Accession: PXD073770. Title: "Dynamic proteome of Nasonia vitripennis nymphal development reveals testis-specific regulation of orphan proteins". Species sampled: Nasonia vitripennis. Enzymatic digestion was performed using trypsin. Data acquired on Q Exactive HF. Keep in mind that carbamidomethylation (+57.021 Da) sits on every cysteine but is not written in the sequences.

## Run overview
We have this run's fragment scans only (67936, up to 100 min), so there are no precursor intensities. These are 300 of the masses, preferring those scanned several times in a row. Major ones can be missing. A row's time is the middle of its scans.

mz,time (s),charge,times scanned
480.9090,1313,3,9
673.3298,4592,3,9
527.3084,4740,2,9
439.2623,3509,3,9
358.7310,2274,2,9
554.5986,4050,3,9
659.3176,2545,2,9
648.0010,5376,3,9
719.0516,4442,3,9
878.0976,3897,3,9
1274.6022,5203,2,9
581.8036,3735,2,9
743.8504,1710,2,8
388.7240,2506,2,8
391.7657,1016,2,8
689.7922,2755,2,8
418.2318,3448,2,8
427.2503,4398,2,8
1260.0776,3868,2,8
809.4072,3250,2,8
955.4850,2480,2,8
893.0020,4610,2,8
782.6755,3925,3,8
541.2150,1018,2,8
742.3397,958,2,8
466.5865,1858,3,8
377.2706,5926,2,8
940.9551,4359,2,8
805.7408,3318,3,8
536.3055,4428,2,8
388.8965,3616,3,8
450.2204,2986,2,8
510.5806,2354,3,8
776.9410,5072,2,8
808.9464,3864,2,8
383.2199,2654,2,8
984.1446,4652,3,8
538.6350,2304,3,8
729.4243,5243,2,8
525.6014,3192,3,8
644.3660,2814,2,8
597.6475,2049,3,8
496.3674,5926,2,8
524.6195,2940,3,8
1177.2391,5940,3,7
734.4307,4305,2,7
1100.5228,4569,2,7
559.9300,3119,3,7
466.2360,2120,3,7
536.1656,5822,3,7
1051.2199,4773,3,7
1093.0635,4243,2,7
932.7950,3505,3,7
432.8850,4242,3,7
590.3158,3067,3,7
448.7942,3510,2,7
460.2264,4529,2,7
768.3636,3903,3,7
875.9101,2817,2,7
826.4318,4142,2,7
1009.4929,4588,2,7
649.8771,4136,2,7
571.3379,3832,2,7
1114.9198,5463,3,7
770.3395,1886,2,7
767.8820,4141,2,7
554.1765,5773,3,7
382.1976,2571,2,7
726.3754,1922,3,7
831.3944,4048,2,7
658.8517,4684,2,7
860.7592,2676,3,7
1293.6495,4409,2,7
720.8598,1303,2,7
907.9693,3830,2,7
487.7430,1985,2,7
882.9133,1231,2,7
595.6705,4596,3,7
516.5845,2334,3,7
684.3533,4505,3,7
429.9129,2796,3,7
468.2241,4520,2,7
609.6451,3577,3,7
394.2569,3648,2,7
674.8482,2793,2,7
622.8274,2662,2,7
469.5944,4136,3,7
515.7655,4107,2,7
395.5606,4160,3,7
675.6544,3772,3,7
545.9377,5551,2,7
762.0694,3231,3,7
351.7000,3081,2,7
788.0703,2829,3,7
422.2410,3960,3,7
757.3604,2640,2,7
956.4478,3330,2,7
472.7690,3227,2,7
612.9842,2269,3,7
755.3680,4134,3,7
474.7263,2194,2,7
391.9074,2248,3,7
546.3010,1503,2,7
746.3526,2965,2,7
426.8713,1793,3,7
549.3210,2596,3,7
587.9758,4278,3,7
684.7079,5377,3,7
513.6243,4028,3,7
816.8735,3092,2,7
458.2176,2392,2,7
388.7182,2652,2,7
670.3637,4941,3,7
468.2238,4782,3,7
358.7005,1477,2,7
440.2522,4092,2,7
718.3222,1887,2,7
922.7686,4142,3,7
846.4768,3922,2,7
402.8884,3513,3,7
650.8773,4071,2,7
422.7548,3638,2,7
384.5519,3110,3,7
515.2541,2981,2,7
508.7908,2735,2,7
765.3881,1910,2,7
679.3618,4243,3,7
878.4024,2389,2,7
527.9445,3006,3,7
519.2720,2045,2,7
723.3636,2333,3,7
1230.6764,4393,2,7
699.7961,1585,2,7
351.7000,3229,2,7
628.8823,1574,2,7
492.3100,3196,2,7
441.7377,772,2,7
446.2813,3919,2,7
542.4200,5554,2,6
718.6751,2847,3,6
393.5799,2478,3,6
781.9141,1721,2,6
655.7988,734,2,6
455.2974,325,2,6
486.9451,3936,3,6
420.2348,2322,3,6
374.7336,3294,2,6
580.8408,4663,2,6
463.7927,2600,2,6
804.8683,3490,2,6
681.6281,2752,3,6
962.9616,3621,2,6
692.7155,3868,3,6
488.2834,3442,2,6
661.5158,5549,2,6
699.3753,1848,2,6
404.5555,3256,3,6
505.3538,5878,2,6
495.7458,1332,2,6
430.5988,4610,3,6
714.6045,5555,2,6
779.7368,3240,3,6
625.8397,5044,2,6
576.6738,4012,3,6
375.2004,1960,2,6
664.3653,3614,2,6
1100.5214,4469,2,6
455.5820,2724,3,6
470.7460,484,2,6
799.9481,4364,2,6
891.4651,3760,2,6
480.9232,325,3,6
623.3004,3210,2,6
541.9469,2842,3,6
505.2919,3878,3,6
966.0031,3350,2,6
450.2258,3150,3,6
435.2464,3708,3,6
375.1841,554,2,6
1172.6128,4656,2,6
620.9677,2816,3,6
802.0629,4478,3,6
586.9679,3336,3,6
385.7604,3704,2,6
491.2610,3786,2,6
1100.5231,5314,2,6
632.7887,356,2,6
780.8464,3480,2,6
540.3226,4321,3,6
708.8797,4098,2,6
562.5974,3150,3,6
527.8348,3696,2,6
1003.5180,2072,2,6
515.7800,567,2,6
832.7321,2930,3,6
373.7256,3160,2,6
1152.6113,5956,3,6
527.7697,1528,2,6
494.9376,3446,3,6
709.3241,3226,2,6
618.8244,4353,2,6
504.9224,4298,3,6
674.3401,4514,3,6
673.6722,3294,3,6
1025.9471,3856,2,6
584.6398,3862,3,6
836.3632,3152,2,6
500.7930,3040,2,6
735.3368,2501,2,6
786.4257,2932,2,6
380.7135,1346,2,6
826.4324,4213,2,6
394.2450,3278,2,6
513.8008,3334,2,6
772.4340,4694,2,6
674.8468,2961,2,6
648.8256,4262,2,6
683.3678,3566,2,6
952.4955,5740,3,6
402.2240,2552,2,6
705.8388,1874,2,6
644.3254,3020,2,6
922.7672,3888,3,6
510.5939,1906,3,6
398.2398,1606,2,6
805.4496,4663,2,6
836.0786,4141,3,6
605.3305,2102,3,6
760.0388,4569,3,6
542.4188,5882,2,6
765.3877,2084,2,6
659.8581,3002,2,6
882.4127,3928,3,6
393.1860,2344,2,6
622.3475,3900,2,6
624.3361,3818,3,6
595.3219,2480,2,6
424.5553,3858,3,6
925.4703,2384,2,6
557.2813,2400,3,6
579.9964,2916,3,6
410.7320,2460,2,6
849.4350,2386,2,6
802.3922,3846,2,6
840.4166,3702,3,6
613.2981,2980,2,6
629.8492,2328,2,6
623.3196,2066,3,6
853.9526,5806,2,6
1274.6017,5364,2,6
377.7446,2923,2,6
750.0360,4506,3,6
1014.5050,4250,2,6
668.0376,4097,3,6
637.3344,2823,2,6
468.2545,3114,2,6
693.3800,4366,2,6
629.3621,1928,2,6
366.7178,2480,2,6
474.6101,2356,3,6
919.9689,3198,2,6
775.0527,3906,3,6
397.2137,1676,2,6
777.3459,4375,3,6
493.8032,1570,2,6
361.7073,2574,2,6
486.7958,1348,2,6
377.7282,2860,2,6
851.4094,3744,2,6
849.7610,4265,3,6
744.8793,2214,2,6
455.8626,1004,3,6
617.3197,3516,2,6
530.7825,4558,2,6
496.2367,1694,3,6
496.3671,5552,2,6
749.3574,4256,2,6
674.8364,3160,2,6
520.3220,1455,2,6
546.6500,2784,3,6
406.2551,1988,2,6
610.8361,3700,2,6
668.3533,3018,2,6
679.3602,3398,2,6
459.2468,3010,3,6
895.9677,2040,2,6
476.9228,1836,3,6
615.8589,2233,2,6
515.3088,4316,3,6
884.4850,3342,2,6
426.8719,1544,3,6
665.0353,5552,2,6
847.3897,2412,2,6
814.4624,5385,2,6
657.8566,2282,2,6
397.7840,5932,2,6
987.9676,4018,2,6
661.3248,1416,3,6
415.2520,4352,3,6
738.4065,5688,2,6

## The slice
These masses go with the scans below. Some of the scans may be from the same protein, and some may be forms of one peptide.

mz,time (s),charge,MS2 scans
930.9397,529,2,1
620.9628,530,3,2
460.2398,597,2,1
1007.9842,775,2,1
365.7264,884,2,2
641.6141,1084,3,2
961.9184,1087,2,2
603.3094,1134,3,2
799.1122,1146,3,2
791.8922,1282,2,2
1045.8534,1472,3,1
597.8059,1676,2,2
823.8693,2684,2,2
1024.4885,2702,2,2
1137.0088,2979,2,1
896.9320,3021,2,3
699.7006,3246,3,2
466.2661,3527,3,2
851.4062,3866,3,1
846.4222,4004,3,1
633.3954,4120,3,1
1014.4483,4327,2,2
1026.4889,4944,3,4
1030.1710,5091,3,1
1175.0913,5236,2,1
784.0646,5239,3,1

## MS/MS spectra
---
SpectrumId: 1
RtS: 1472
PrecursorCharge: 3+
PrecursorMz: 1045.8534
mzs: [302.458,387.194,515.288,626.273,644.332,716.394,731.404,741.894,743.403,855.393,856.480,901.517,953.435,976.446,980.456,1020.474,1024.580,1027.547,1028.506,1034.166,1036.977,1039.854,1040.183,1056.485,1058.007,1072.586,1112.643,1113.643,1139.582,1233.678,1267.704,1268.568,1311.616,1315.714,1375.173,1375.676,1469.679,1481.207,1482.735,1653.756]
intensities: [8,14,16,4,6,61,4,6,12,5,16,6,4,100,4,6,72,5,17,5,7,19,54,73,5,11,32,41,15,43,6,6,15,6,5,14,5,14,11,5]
Call: RPEENAQQNSNSLGQSQKDPALVEKPDR
Certainty: 0.90
Assignments:
  387.194 y3
  515.288 y4
  644.332 y5
  743.403 y6
  856.480 y7
  1024.580 y9
  1139.582 y10
  1267.704 y11
  741.894 y13²⁺
  953.435 b8
  1268.568 b11
  1653.756 b15
  1056.485 b19²⁺
  1375.173 b25²⁺
  1481.207 b27²⁺
  626.273 b11-NH3²⁺
  1039.854 precursor-H2O³⁺
  1040.183 precursor-NH3³⁺
  1375.676 b25²⁺+i

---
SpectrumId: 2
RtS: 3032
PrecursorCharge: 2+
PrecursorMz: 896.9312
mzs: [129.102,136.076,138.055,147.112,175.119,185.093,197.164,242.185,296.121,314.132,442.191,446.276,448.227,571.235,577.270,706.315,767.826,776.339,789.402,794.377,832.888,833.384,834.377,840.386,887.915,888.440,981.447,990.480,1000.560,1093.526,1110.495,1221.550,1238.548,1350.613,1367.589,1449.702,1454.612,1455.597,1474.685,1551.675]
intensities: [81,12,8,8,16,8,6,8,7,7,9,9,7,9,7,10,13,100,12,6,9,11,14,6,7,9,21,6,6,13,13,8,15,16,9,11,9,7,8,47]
Call: KIPSEQEFQEEICR
Certainty: 0.99
Assignments:
  175.119 y1
  448.227 y3
  577.270 y4
  706.315 y5
  834.377 y6
  981.447 y7
  1110.495 y8
  1238.548 y9
  1367.589 y10
  1454.612 y11
  1551.675 y12
  776.339 y12²⁺
  832.888 y13²⁺
  242.185 b2
  767.826 y12-NH3²⁺
  887.915 precursor-H2O²⁺
  185.093 PS internal
  314.132 PSE internal
  442.191 PSEQ internal
  571.235 PSEQE internal
  833.384 y13²⁺+i

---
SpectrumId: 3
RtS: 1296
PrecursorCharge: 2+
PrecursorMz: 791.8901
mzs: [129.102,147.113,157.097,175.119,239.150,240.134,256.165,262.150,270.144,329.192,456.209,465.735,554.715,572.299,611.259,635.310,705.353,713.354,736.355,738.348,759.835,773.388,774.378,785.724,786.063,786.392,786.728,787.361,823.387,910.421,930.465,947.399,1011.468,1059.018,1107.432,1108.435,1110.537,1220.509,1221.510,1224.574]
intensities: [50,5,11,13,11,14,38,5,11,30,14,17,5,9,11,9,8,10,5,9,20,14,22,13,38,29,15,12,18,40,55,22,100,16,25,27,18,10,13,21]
Call: LSSANVTSSTNSTSAR
Certainty: 0.99
Assignments:
  175.119 y1
  635.310 y6
  736.355 y7
  823.387 y8
  910.421 y9
  1011.468 y10
  1110.537 y11
  1224.574 y12
  572.299 b6
  270.144 b3-H2O
  456.209 b5-NH3

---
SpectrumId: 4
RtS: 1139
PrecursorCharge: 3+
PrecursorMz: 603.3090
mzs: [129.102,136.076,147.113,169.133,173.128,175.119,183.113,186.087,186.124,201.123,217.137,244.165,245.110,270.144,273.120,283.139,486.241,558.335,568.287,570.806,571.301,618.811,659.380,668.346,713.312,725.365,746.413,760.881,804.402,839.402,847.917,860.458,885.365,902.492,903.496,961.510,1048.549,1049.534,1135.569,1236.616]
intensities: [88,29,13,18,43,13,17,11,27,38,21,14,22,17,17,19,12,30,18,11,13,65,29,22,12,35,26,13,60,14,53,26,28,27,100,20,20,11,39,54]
Relative to scan 3, the neutral mass is about 225.14 Da heavier. Moved by the same mass: that scan's y6 to 860.458 (y8 here), y7 to 961.510 (y9 here), y9 to 1135.569 (y11 here), y10 to 1236.616 (y12 here).
Call: LSSANVTSSTNSTSARPK
Certainty: 0.99
Assignments:
  147.113 y1
  244.165 y2
  558.335 y5
  659.380 y6
  746.413 y7
  860.458 y8
  961.510 y9
  1135.569 y11
  568.287 y11²⁺
  1236.616 y12
  618.811 y12²⁺
  668.346 y13²⁺
  725.365 y14²⁺
  760.881 y15²⁺
  804.402 y16²⁺
  847.917 y17²⁺
  201.123 b2
  129.102 y1-H2O
  839.402 y17-NH3²⁺
  183.113 b2-H2O
  270.144 b3-H2O
  173.128 a2
  186.087 AN internal
  273.120 SAN internal

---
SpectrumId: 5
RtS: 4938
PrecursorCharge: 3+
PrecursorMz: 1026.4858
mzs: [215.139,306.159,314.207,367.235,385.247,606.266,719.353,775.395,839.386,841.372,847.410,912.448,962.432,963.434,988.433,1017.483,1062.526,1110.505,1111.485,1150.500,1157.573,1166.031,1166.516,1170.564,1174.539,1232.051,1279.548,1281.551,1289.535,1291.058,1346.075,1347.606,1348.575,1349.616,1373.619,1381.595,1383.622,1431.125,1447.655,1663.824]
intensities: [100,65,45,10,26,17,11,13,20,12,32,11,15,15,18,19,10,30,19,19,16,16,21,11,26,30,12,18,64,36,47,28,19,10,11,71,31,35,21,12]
Call: not identified

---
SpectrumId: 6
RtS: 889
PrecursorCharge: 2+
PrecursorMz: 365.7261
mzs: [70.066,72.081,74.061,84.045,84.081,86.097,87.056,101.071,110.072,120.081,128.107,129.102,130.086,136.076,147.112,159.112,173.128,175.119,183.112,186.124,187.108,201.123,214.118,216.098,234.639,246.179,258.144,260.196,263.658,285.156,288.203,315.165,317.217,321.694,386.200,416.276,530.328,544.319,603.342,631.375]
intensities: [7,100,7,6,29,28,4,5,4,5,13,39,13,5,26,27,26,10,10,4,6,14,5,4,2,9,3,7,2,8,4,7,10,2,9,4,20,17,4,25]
Call: VTGINVK
Certainty: 0.95
Assignments:
  147.112 y1
  246.179 y2
  530.328 y5
  631.375 y6
  201.123 b2
  258.144 b3
  129.102 y1-H2O
  130.086 y1-NH3
  183.112 b2-H2O
  173.128 a2
  186.124 NV-CO internal
  214.118 NV internal
  285.156 GIN internal
  386.200 TGIN internal
  72.081 imm V
  74.061 imm T
  84.081 imm K-NH3
  86.097 imm L/I
  87.056 imm N

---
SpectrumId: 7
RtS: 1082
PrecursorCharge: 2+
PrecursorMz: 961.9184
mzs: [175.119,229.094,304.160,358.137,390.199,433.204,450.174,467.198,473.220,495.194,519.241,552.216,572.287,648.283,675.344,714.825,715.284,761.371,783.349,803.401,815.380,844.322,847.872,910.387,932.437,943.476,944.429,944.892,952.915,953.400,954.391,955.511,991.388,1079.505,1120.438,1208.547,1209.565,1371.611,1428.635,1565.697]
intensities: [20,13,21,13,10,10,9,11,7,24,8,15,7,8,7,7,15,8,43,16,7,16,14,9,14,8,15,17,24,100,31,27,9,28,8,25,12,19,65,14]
Call: NNEHGYEFEQNKEER
Certainty: 0.99
Assignments:
  175.119 y1
  304.160 y2
  433.204 y3
  675.344 y5
  803.401 y6
  932.437 y7
  1079.505 y8
  1208.547 y9
  1371.611 y10
  1428.635 y11
  714.825 y11²⁺
  1565.697 y12
  783.349 y12²⁺
  847.872 y13²⁺
  229.094 b2
  358.137 b3
  495.194 b4
  552.216 b5
  715.284 b6
  844.322 b7
  991.388 b8
  1120.438 b9
  467.198 a4
  952.915 precursor-H2O²⁺
  953.400 precursor-NH3²⁺

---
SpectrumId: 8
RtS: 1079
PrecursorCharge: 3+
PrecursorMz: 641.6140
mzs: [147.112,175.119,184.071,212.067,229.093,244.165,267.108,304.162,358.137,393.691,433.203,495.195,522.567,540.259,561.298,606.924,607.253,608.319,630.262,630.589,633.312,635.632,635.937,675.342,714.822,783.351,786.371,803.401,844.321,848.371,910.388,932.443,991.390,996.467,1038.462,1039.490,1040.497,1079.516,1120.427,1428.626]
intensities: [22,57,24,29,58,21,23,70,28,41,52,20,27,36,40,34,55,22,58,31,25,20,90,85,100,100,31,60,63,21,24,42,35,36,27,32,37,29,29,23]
The same neutral mass as scan 7, in a different charge state and at about the same time. Recurring here: that scan's y3, y5, y6, y7, y8, y11, y11²⁺ and y12²⁺.
Call: NNEHGYEFEQNKEER
Certainty: 0.99
Assignments:
  175.119 y1
  304.162 y2
  433.203 y3
  561.298 y4
  675.342 y5
  803.401 y6
  932.443 y7
  1079.516 y8
  540.259 y8²⁺
  1428.626 y11
  714.822 y11²⁺
  783.351 y12²⁺
  522.567 y12³⁺
  229.093 b2
  358.137 b3
  495.195 b4
  844.321 b7
  991.390 b8
  1120.427 b9
  786.371 y6-NH3
  393.691 y6-NH3²⁺
  212.067 b2-NH3
  635.937 precursor-NH3³⁺
  267.108 EH internal

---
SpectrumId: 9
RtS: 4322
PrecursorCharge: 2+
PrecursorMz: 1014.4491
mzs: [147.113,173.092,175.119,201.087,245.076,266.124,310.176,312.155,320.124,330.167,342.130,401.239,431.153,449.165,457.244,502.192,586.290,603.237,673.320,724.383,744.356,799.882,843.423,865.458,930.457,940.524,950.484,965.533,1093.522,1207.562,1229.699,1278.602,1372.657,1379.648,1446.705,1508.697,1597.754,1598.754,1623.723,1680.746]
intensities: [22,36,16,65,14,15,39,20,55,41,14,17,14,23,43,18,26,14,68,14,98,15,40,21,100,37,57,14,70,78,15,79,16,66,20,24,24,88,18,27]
Call: AEFGDETANYSVASEFYK
Certainty: 0.99
Assignments:
  147.113 y1
  310.176 y2
  457.244 y3
  586.290 y4
  673.320 y5
  744.356 y6
  843.423 y7
  930.457 y8
  1093.522 y9
  1207.562 y10
  1278.602 y11
  1379.648 y12
  1508.697 y13
  1623.723 y14
  1680.746 y15
  201.087 b2
  502.192 b5-H2O
  173.092 a2
  245.076 DE internal
  320.124 FGD internal
  449.165 EFGD internal

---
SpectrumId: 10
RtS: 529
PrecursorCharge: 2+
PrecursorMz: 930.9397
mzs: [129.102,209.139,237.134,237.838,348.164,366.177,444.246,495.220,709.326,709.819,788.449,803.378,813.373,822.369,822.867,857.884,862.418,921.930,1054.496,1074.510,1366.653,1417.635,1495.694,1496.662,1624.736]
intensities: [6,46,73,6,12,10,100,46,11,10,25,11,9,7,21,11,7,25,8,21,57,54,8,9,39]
Call: HVEEPSKEESHQPEAK
Certainty: 0.99
Assignments:
  444.246 y4
  1054.496 y9
  1366.653 y12
  1495.694 y13
  1624.736 y14
  862.418 y15²⁺
  237.134 b2
  366.177 b3
  495.220 b4
  1417.635 b12
  709.326 b12²⁺
  822.369 b14²⁺
  857.884 b15²⁺
  129.102 y1-H2O
  348.164 b3-H2O
  1496.662 b13-H2O
  813.373 b14-H2O²⁺
  209.139 a2
  921.930 precursor-H2O²⁺

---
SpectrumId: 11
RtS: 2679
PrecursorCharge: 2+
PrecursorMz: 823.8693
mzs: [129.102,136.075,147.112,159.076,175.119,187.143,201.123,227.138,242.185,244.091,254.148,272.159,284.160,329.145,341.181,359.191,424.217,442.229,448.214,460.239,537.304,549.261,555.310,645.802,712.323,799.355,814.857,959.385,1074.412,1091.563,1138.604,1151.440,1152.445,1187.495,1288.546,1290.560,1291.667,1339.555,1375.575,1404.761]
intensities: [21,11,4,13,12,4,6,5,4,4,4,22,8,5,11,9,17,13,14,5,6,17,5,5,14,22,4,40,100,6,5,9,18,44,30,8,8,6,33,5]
Call: TGLSTIDCSYTGSER
Certainty: 0.99
Assignments:
  175.119 y1
  448.214 y4
  549.261 y5
  712.323 y6
  799.355 y7
  959.385 y8
  1074.412 y9
  1187.495 y10
  1288.546 y11
  1375.575 y12
  159.076 b2
  272.159 b3
  359.191 b4
  460.239 b5
  254.148 b3-H2O
  341.181 b4-H2O
  442.229 b5-H2O
  555.310 b6-H2O
  814.857 precursor-H2O²⁺
  201.123 LS internal
  136.075 imm Y

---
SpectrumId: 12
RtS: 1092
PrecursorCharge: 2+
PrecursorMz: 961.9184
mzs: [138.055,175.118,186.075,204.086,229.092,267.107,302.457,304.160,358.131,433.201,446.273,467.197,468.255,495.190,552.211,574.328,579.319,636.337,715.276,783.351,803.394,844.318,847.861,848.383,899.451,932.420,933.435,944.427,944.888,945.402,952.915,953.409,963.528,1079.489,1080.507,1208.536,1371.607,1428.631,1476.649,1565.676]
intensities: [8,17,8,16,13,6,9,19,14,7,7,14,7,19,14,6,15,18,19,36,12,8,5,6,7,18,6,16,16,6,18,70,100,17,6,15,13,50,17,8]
The same precursor as scan 7 and at about the same time. Shared peaks include that scan's y7, y8, y9, y10, y11, y12, y12²⁺ and y13²⁺.
Call: NNEHGYEFEQNKEER
Certainty: 0.99
Assignments:
  175.118 y1
  304.160 y2
  433.201 y3
  803.394 y6
  932.420 y7
  1079.489 y8
  1208.536 y9
  1371.607 y10
  1428.631 y11
  1565.676 y12
  783.351 y12²⁺
  847.861 y13²⁺
  229.092 b2
  358.131 b3
  495.190 b4
  552.211 b5
  715.276 b6
  844.318 b7
  467.197 a4
  952.915 precursor-H2O²⁺
  953.409 precursor-NH3²⁺
  267.107 EH internal

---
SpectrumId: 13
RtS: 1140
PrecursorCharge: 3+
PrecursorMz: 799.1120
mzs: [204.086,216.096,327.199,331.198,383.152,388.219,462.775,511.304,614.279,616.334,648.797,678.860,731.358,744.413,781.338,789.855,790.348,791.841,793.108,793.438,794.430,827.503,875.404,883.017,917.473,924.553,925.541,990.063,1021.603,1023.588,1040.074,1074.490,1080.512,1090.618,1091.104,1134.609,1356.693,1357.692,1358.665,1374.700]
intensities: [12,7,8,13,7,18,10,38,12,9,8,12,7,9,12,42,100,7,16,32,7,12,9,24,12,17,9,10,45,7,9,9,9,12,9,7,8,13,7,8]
Call: QSTTNVTTSPTKKPPPITKPGSK
Certainty: 0.90
Assignments:
  388.219 y4
  827.503 y8
  924.553 y9
  462.775 y9²⁺
  1021.603 y10
  511.304 y10²⁺
  883.017 y17²⁺
  1040.074 y20²⁺
  1090.618 y21²⁺
  216.096 b2
  1374.700 b13
  614.279 b6-NH3
  1356.693 b13-H2O
  1357.692 b13-NH3
  678.860 b13-H2O²⁺
  793.108 precursor-H2O³⁺
  793.438 precursor-NH3³⁺

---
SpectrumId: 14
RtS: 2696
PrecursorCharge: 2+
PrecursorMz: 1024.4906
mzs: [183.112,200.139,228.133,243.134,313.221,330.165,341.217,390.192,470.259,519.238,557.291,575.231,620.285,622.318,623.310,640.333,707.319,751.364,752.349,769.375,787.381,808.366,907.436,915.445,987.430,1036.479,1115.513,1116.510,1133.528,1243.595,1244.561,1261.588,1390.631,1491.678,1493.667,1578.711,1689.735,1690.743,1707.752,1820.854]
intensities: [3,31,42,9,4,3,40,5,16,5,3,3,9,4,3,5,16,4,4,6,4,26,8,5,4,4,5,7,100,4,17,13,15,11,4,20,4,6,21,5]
Call: NLIESTEQPEVTSTENEK
Certainty: 0.99
Assignments:
  519.238 y4
  620.285 y5
  707.319 y6
  808.366 y7
  907.436 y8
  1036.479 y9
  1133.528 y10
  1261.588 y11
  1390.631 y12
  1491.678 y13
  1578.711 y14
  1707.752 y15
  228.133 b2
  341.217 b3
  470.259 b4
  557.291 b5
  787.381 b7
  915.445 b8
  1115.513 y10-H2O
  1116.510 y10-NH3
  1244.561 y11-NH3
  1689.735 y15-H2O
  640.333 b6-H2O
  769.375 b7-H2O
  200.139 a2
  313.221 a3
  243.134 IE internal
  330.165 IES internal
  1690.743 y15-H2O+i

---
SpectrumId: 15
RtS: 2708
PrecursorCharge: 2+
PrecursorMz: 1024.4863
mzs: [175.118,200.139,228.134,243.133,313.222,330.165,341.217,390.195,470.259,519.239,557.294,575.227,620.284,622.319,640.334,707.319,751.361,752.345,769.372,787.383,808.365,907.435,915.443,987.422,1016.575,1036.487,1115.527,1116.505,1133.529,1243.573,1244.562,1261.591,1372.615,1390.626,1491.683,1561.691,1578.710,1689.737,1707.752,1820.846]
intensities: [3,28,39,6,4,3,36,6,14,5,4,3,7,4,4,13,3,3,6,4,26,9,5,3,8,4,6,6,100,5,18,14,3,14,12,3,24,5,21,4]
The same precursor as scan 14 and at about the same time. Recurring here: that scan's y8, y9, y10, y11, y12, y13, y14 and y15.
Call: NLIESTEQPEVTSTENEK
Certainty: 0.99
Assignments:
  390.195 y3
  519.239 y4
  620.284 y5
  707.319 y6
  808.365 y7
  907.435 y8
  1036.487 y9
  1133.529 y10
  1261.591 y11
  1390.626 y12
  1491.683 y13
  1578.710 y14
  1707.752 y15
  1820.846 y16
  228.134 b2
  341.217 b3
  470.259 b4
  557.294 b5
  787.383 b7
  915.443 b8
  1115.527 y10-H2O
  1116.505 y10-NH3
  1243.573 y11-H2O
  1244.562 y11-NH3
  1372.615 y12-H2O
  1561.691 y14-NH3
  1689.737 y15-H2O
  640.334 b6-H2O
  769.372 b7-H2O
  200.139 a2
  313.222 a3
  243.133 IE internal
  330.165 IES internal

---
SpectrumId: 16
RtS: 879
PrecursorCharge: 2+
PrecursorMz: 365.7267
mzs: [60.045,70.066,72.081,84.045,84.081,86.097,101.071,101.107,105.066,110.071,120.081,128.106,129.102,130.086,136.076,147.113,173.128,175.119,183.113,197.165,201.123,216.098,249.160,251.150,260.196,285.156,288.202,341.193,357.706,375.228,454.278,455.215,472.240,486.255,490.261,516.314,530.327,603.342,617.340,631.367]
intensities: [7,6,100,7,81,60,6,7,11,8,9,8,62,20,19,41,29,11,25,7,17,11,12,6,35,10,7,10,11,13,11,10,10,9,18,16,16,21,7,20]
Same precursor as scan 6 and at about the same time. Recurring here: that scan's b2, y1, y5 and y6.
Call: VTGINVK
Certainty: 0.80
Competing matches: SLGLVGGK, probability 0.10; anything else, probability 0.10
Assignments for the first candidate:
  147.113 y1
  530.327 y5
  631.367 y6
  201.123 b2
  129.102 y1-H2O
  130.086 y1-NH3
  183.113 b2-H2O
  173.128 a2
  285.156 GIN internal
  72.081 imm V
  84.081 imm K-NH3
  86.097 imm L/I
  101.107 imm K

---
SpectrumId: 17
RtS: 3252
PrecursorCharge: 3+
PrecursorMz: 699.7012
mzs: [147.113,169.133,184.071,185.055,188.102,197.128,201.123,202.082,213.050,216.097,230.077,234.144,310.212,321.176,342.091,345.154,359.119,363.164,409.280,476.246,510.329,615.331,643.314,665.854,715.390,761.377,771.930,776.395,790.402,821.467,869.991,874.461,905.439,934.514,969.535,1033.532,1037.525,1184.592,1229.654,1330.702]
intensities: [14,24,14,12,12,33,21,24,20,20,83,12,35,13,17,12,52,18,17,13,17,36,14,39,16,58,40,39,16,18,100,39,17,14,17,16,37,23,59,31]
Call: NDEPVLVTPVKEPQVMSSK
Certainty: 0.99
Assignments:
  147.113 y1
  234.144 y2
  321.176 y3
  776.395 y7
  905.439 y8
  1033.532 y9
  1229.654 y11
  615.331 y11²⁺
  1330.702 y12
  665.854 y12²⁺
  715.390 y13²⁺
  771.930 y14²⁺
  821.467 y15²⁺
  869.991 y16²⁺
  934.514 y17²⁺
  230.077 b2
  359.119 b3
  213.050 b2-NH3
  342.091 b3-NH3
  202.082 a2
  169.133 PV-CO internal
  197.128 PV internal
  201.123 VT internal
  310.212 PVL internal
  409.280 PVLV internal
  510.329 PVLVT internal
Another precursor seems to contribute: NTFYLGEVGNASK [z=2] - b2 216.097, b3 363.164, y5 476.246, y8 761.377, y9 874.461, y10 1037.525, y11 1184.592

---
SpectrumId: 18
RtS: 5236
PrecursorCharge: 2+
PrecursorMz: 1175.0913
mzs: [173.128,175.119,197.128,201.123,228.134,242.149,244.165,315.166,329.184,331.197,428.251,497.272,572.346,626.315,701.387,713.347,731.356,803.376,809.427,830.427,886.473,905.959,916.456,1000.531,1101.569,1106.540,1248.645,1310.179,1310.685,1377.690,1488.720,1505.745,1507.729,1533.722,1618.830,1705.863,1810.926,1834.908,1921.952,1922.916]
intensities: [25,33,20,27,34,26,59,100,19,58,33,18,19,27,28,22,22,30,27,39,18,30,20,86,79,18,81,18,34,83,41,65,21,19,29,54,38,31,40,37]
Call: SINLSESLQEFTGLEEQLSPK
Certainty: 0.99
Assignments:
  244.165 y2
  331.197 y3
  572.346 y5
  701.387 y6
  830.427 y7
  1000.531 y9
  1101.569 y10
  1248.645 y11
  1377.690 y12
  1505.745 y13
  1618.830 y14
  1705.863 y15
  1834.908 y16
  1921.952 y17
  201.123 b2
  315.166 b3
  428.251 b4
  731.356 b7
  1488.720 y13-NH3
  497.272 b5-H2O
  626.315 b6-H2O
  713.347 b7-H2O
  173.128 a2
  228.134 IN internal
  242.149 LQ internal
  329.184 SLQ internal

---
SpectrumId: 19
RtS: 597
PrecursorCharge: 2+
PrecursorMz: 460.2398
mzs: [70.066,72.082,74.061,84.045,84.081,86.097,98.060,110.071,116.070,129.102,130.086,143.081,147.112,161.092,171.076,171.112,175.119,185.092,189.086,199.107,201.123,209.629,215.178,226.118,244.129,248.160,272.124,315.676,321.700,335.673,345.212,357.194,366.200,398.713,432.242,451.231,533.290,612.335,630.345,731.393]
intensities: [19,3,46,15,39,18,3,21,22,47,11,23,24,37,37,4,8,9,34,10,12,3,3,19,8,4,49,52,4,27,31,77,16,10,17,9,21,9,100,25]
Call: STTPTSPTK
Certainty: 0.99
Assignments:
  147.112 y1
  248.160 y2
  345.212 y3
  432.242 y4
  533.290 y5
  630.345 y6
  315.676 y6²⁺
  731.393 y7
  366.200 y7²⁺
  189.086 b2
  129.102 y1-H2O
  130.086 y1-NH3
  612.335 y6-H2O
  357.194 y7-H2O²⁺
  171.076 b2-H2O
  272.124 b3-H2O
  161.092 a2
  451.231 precursor-H2O²⁺
  171.112 TP-CO internal
  185.092 SP internal
  199.107 TP internal
  70.066 imm P
  74.061 imm T
  84.081 imm K-NH3

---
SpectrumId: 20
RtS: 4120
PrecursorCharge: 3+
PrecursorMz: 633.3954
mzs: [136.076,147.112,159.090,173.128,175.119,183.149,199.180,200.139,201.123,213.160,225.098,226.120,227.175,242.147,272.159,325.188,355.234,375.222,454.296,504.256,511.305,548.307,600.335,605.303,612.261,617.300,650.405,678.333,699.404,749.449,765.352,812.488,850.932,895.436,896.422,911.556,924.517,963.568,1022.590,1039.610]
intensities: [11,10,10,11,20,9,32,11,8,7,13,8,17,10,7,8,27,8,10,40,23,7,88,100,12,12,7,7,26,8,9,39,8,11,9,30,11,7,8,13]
Call: none found

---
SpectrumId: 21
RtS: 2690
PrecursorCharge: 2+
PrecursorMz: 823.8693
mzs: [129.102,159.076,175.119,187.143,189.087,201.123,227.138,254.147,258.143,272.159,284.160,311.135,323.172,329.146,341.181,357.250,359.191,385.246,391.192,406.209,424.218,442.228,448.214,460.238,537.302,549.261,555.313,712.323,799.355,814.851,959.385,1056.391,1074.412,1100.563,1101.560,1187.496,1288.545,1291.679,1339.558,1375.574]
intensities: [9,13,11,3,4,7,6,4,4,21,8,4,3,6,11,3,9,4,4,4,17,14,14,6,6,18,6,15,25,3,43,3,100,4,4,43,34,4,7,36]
Same precursor as scan 11 and at about the same time. Recurring here: scan 11's y5, y6, y7, y8, y9, y10, y11 and y12.
Call: TGLSTIDCSYTGSER
Certainty: 0.99
Assignments:
  175.119 y1
  391.192 y3
  448.214 y4
  549.261 y5
  712.323 y6
  799.355 y7
  959.385 y8
  1074.412 y9
  1187.496 y10
  1288.545 y11
  1375.574 y12
  159.076 b2
  272.159 b3
  359.191 b4
  460.238 b5
  254.147 b3-H2O
  341.181 b4-H2O
  442.228 b5-H2O
  555.313 b6-H2O
  189.087 ST internal
  201.123 LS internal
  258.143 GLS internal

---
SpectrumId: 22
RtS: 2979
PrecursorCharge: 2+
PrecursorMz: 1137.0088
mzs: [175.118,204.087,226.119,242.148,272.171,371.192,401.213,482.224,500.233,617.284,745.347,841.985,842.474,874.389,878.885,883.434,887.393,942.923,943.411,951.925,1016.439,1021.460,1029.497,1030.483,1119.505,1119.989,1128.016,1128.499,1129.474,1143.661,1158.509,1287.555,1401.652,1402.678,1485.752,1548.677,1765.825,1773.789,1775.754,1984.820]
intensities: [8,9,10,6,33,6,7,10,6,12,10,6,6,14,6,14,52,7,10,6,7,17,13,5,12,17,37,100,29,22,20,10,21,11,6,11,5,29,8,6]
Call: QLEEPQFNEHFEQSEEPR
Certainty: 0.99
Assignments:
  175.118 y1
  272.171 y2
  401.213 y3
  617.284 y5
  745.347 y6
  874.389 y7
  1021.460 y8
  1158.509 y9
  1287.555 y10
  1548.677 y12
  1773.789 y14
  887.393 y14²⁺
  951.925 y15²⁺
  1016.439 y16²⁺
  242.148 b2
  371.192 b3
  500.233 b4
  878.885 y14-NH3²⁺
  943.411 y15-NH3²⁺
  482.224 b4-H2O
  1984.820 b16-NH3
  1128.499 precursor-NH3²⁺
  226.119 PQ internal

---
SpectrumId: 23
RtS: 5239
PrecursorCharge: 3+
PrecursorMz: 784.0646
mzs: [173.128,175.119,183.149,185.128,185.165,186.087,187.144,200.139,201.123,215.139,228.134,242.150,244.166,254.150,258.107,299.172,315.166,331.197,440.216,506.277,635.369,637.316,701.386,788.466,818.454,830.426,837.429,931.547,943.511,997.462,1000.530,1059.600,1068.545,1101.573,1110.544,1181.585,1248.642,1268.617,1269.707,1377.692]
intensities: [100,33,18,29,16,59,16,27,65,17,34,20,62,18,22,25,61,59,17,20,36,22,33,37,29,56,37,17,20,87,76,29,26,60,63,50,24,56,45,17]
Call: SINLSESLQEFTGLEEQLSPK picked at isotope +1
Certainty: 0.95
Assignments:
  244.166 y2
  331.197 y3
  701.386 y6
  830.426 y7
  943.511 y8
  1000.530 y9
  1101.573 y10
  1248.642 y11
  1377.692 y12
  201.123 b2
  315.166 b3
  173.128 a2
  200.139 IN-CO internal
  228.134 IN internal
  242.150 LQ internal
  258.107 QE internal

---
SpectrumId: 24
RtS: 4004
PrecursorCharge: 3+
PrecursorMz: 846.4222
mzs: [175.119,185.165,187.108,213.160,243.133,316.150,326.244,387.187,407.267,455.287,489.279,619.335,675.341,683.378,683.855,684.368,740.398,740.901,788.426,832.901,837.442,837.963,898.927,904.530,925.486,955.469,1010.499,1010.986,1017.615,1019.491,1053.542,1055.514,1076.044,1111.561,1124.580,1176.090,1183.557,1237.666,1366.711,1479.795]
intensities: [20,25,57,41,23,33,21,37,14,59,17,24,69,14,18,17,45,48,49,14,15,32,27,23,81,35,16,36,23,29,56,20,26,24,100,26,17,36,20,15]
Call: SVEALQLDQNQKQEQDEFFIK
Certainty: 0.99
Assignments:
  407.267 y3
  683.378 y5
  1055.514 y8
  1183.557 y9
  898.927 y14²⁺
  955.469 y15²⁺
  1019.491 y16²⁺
  1076.044 y17²⁺
  1111.561 y18²⁺
  1176.090 y19²⁺
  187.108 b2
  316.150 b3
  387.187 b4
  832.901 y13-NH3²⁺
  1010.499 y16-H2O²⁺
  1010.986 y16-NH3²⁺
Another precursor seems to contribute: LVLEIAQHLGENTVR [z=2] - y1 175.119, b2 213.160, b3 326.244, b4 455.287, y4 489.279, y6 675.341, y7 788.426, b8 904.530, y8 925.486, b9 1017.615, y9 1053.542, y10 1124.580, y11 1237.666, y12 1366.711, y13 1479.795

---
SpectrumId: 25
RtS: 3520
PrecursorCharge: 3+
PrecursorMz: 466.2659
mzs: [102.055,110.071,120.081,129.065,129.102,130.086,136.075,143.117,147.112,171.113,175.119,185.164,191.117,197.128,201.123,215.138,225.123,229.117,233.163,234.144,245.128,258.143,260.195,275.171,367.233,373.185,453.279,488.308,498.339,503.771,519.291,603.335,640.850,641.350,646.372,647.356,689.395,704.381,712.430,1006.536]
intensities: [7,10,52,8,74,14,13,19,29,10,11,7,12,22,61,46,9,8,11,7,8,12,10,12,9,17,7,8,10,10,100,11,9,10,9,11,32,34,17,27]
Call: no confident match

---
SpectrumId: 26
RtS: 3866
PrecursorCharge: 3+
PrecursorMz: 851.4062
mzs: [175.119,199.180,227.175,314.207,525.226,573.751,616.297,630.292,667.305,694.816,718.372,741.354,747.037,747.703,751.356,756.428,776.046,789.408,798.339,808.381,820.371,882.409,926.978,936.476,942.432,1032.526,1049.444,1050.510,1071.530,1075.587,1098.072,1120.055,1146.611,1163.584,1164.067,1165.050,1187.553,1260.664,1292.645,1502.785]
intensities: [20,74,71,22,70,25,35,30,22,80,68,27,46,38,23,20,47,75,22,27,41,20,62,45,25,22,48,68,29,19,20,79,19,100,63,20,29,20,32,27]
Call: SVHDEVMHNPLELNFAGASVEQK picked at isotope +1
Certainty: 0.90
Assignments:
  718.372 y7
  789.408 y8
  936.476 y9
  1050.510 y10
  1292.645 y12
  1502.785 y14
  667.305 b6
  798.339 b7
  1049.444 b9
  525.226 b9²⁺
  573.751 b10²⁺
  630.292 b11²⁺
  694.816 b12²⁺
  751.356 b13²⁺
  808.381 b14²⁺

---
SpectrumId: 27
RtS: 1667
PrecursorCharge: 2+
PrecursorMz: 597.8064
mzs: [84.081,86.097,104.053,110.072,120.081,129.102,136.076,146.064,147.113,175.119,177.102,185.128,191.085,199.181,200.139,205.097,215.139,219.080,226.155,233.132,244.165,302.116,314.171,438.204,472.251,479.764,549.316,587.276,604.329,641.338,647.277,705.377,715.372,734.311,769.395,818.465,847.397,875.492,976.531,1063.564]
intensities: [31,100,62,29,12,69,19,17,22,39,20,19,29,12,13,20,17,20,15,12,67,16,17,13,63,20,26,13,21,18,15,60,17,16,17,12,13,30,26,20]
Call: MSTGLTTSTAPK
Certainty: 0.99
Assignments:
  147.113 y1
  244.165 y2
  604.329 y6
  705.377 y7
  818.465 y8
  976.531 y10
  1063.564 y11
  219.080 b2
  129.102 y1-H2O
  226.155 y2-H2O
  479.764 y10-H2O²⁺
  302.116 b3-H2O
  191.085 a2
  215.139 LT internal
  84.081 imm K-NH3
  86.097 imm L/I
  104.053 imm M

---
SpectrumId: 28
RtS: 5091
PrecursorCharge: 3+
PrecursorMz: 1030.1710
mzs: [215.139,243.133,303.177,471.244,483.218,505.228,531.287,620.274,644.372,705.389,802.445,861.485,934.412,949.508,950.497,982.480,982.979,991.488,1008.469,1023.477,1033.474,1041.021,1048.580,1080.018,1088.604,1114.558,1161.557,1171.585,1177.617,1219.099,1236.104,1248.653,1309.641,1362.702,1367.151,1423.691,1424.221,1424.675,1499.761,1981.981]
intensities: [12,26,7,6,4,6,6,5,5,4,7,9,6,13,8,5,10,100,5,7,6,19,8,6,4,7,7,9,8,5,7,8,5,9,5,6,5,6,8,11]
Call: IELDFENFVPQQEHNAEVFSAIVEQR
Certainty: 0.99
Assignments:
  303.177 y2
  531.287 y4
  644.372 y5
  802.445 y7
  949.508 y8
  1048.580 y9
  1177.617 y10
  1248.653 y11
  1362.702 y12
  1499.761 y13
  1981.981 y17
  991.488 y17²⁺
  1041.021 y18²⁺
  1114.558 y19²⁺
  1171.585 y20²⁺
  1236.104 y21²⁺
  1309.641 y22²⁺
  1367.151 y23²⁺
  1423.691 y24²⁺
  243.133 b2
  471.244 b4
  1008.469 b8
  982.480 y17-H2O²⁺
  982.979 y17-NH3²⁺
  215.139 a2
  483.218 PQQE internal
  505.228 ELDF internal

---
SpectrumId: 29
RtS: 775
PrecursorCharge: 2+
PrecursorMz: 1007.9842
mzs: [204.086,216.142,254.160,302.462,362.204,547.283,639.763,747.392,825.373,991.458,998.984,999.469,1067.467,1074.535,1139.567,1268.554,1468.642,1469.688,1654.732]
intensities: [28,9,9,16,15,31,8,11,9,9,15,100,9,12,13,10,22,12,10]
Call: RPEENAQQNSNSLGQSQK
Certainty: 0.90
Assignments:
  362.204 y3
  547.283 y5
  747.392 y7
  254.160 b2
  825.373 b7
  1067.467 b9
  1268.554 b11
  1468.642 b13
  998.984 precursor-H2O²⁺
  999.469 precursor-NH3²⁺

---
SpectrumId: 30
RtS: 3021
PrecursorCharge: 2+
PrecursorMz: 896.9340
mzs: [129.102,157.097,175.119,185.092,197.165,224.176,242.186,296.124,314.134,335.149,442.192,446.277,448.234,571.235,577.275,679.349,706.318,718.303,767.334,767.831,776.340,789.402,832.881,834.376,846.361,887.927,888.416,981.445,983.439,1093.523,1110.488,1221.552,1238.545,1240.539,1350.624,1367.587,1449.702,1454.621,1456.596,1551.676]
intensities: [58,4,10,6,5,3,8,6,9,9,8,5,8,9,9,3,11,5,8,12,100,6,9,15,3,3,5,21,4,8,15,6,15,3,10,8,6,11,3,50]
Same precursor as scan 2 and at about the same time. The peaks in common include that scan's y7, y8, y9, y10, y11, y12, y12²⁺ and y13²⁺.
Call: KIPSEQEFQEEICR
Certainty: 0.99
Assignments:
  175.119 y1
  335.149 y2
  448.234 y3
  577.275 y4
  706.318 y5
  834.376 y6
  981.445 y7
  1110.488 y8
  1238.545 y9
  1367.587 y10
  1454.621 y11
  1551.676 y12
  776.340 y12²⁺
  832.881 y13²⁺
  242.186 b2
  767.334 y12-H2O²⁺
  767.831 y12-NH3²⁺
  224.176 b2-H2O
  887.927 precursor-H2O²⁺
  888.416 precursor-NH3²⁺
  157.097 PS-CO internal
  185.092 PS internal
  296.124 PSE-H2O internal
  314.134 PSE internal
  442.192 PSEQ internal
  571.235 PSEQE internal
  718.303 PSEQEF internal

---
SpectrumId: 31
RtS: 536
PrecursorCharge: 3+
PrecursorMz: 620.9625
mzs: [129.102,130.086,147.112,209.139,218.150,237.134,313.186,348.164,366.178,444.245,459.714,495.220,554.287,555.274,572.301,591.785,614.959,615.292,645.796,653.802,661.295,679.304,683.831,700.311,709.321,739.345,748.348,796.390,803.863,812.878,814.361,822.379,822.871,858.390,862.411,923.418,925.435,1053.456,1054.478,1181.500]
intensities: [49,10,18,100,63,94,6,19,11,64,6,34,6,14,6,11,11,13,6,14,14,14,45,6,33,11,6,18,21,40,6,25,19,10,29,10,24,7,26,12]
Same neutral mass as scan 10, at another charge and at about the same time. Recurring here: that scan's b2, b3, b4, b12²⁺, y4, y9 and y15²⁺.
Call: HVEEPSKEESHQPEAK
Certainty: 0.99
Assignments:
  147.112 y1
  218.150 y2
  444.245 y4
  572.301 y5
  796.390 y7
  925.435 y8
  1054.478 y9
  591.785 y10²⁺
  683.831 y12²⁺
  748.348 y13²⁺
  812.878 y14²⁺
  862.411 y15²⁺
  237.134 b2
  366.178 b3
  495.220 b4
  679.304 b6
  709.321 b12²⁺
  129.102 y1-H2O
  130.086 y1-NH3
  554.287 y5-H2O
  555.274 y5-NH3
  739.345 y13-H2O²⁺
  803.863 y14-H2O²⁺
  348.164 b3-H2O
  661.295 b6-H2O
  459.714 b8-H2O²⁺
  700.311 b12-H2O²⁺
  209.139 a2
  614.959 precursor-H2O³⁺
  615.292 precursor-NH3³⁺
  313.186 PSK internal

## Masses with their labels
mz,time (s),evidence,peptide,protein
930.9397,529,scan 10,HVEEPSKEESHQPEAK,PPM-type phosphatase domain-containing protein (A0A7M7G8C3)
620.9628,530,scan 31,HVEEPSKEESHQPEAK,PPM-type phosphatase domain-containing protein (A0A7M7G8C3)
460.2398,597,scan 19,STTPTSPTK,PPM-type phosphatase domain-containing protein (A0A7M7G8C3)
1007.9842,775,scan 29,RPEENAQQNSNSLGQSQK,PPM-type phosphatase domain-containing protein (A0A7M7G8C3)
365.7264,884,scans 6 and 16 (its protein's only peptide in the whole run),VTGINVK,Myelin transcription factor 1-like protein (A0A7M7Q055) (rests on one peptide)
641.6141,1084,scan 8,NNEHGYEFEQNKEER,PPM-type phosphatase domain-containing protein (A0A7M7G8C3)
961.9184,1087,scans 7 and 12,NNEHGYEFEQNKEER,PPM-type phosphatase domain-containing protein (A0A7M7G8C3)
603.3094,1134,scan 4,LSSANVTSSTNSTSARPK,PPM-type phosphatase domain-containing protein (A0A7M7G8C3)
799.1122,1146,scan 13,QSTTNVTTSPTKKPPPITKPGSK,PPM-type phosphatase domain-containing protein (A0A7M7G8C3)
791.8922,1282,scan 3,LSSANVTSSTNSTSAR,PPM-type phosphatase domain-containing protein (A0A7M7G8C3)
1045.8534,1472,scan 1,RPEENAQQNSNSLGQSQKDPALVEKPDR,PPM-type phosphatase domain-containing protein (A0A7M7G8C3)
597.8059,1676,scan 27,MSTGLTTSTAPK,PPM-type phosphatase domain-containing protein (A0A7M7G8C3)
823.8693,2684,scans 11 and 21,TGLSTIDCSYTGSER,PPM-type phosphatase domain-containing protein (A0A7M7G8C3)
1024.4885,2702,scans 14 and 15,NLIESTEQPEVTSTENEK,PPM-type phosphatase domain-containing protein (A0A7M7G8C3)
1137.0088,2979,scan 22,QLEEPQFNEHFEQSEEPR,PPM-type phosphatase domain-containing protein (A0A7M7G8C3)
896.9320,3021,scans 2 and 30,KIPSEQEFQEEICR,PPM-type phosphatase domain-containing protein (A0A7M7G8C3)
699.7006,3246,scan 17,NDEPVLVTPVKEPQVMSSK,PPM-type phosphatase domain-containing protein (A0A7M7G8C3)
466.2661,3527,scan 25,unknown,-
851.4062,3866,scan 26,SVHDEVMHNPLELNFAGASVEQK picked at isotope +1,PPM-type phosphatase domain-containing protein (A0A7M7G8C3)
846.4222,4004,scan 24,SVEALQLDQNQKQEQDEFFIK,PPM-type phosphatase domain-containing protein (A0A7M7G8C3)
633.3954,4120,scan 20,unknown,-
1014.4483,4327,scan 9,AEFGDETANYSVASEFYK,PPM-type phosphatase domain-containing protein (A0A7M7G8C3)
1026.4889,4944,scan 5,unknown,-
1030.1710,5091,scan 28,IELDFENFVPQQEHNAEVFSAIVEQR,PPM-type phosphatase domain-containing protein (A0A7M7G8C3)
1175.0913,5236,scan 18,SINLSESLQEFTGLEEQLSPK,PPM-type phosphatase domain-containing protein (A0A7M7G8C3)
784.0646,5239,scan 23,SINLSESLQEFTGLEEQLSPK picked at isotope +1,PPM-type phosphatase domain-containing protein (A0A7M7G8C3)

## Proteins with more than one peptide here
- Scans 1, 2, 3, 4, 7, 8, 9, 10, 11, 12, 13, 14, 15, 17, 18, 19, 21, 22, 23, 24, 26, 27, 28, 29, 30 and 31: 19 peptides of PPM-type phosphatase domain-containing protein (A0A7M7G8C3). These scans cover residues 575-602, 725-742, 888-903, 978-991, 1049-1081, 1152-1177, 1191-1223, 1291-1332, 1342-1362, 1401-1421, 1533-1541, 1682-1693, 1709-1726 and 1801-1823 of its 1906 residues.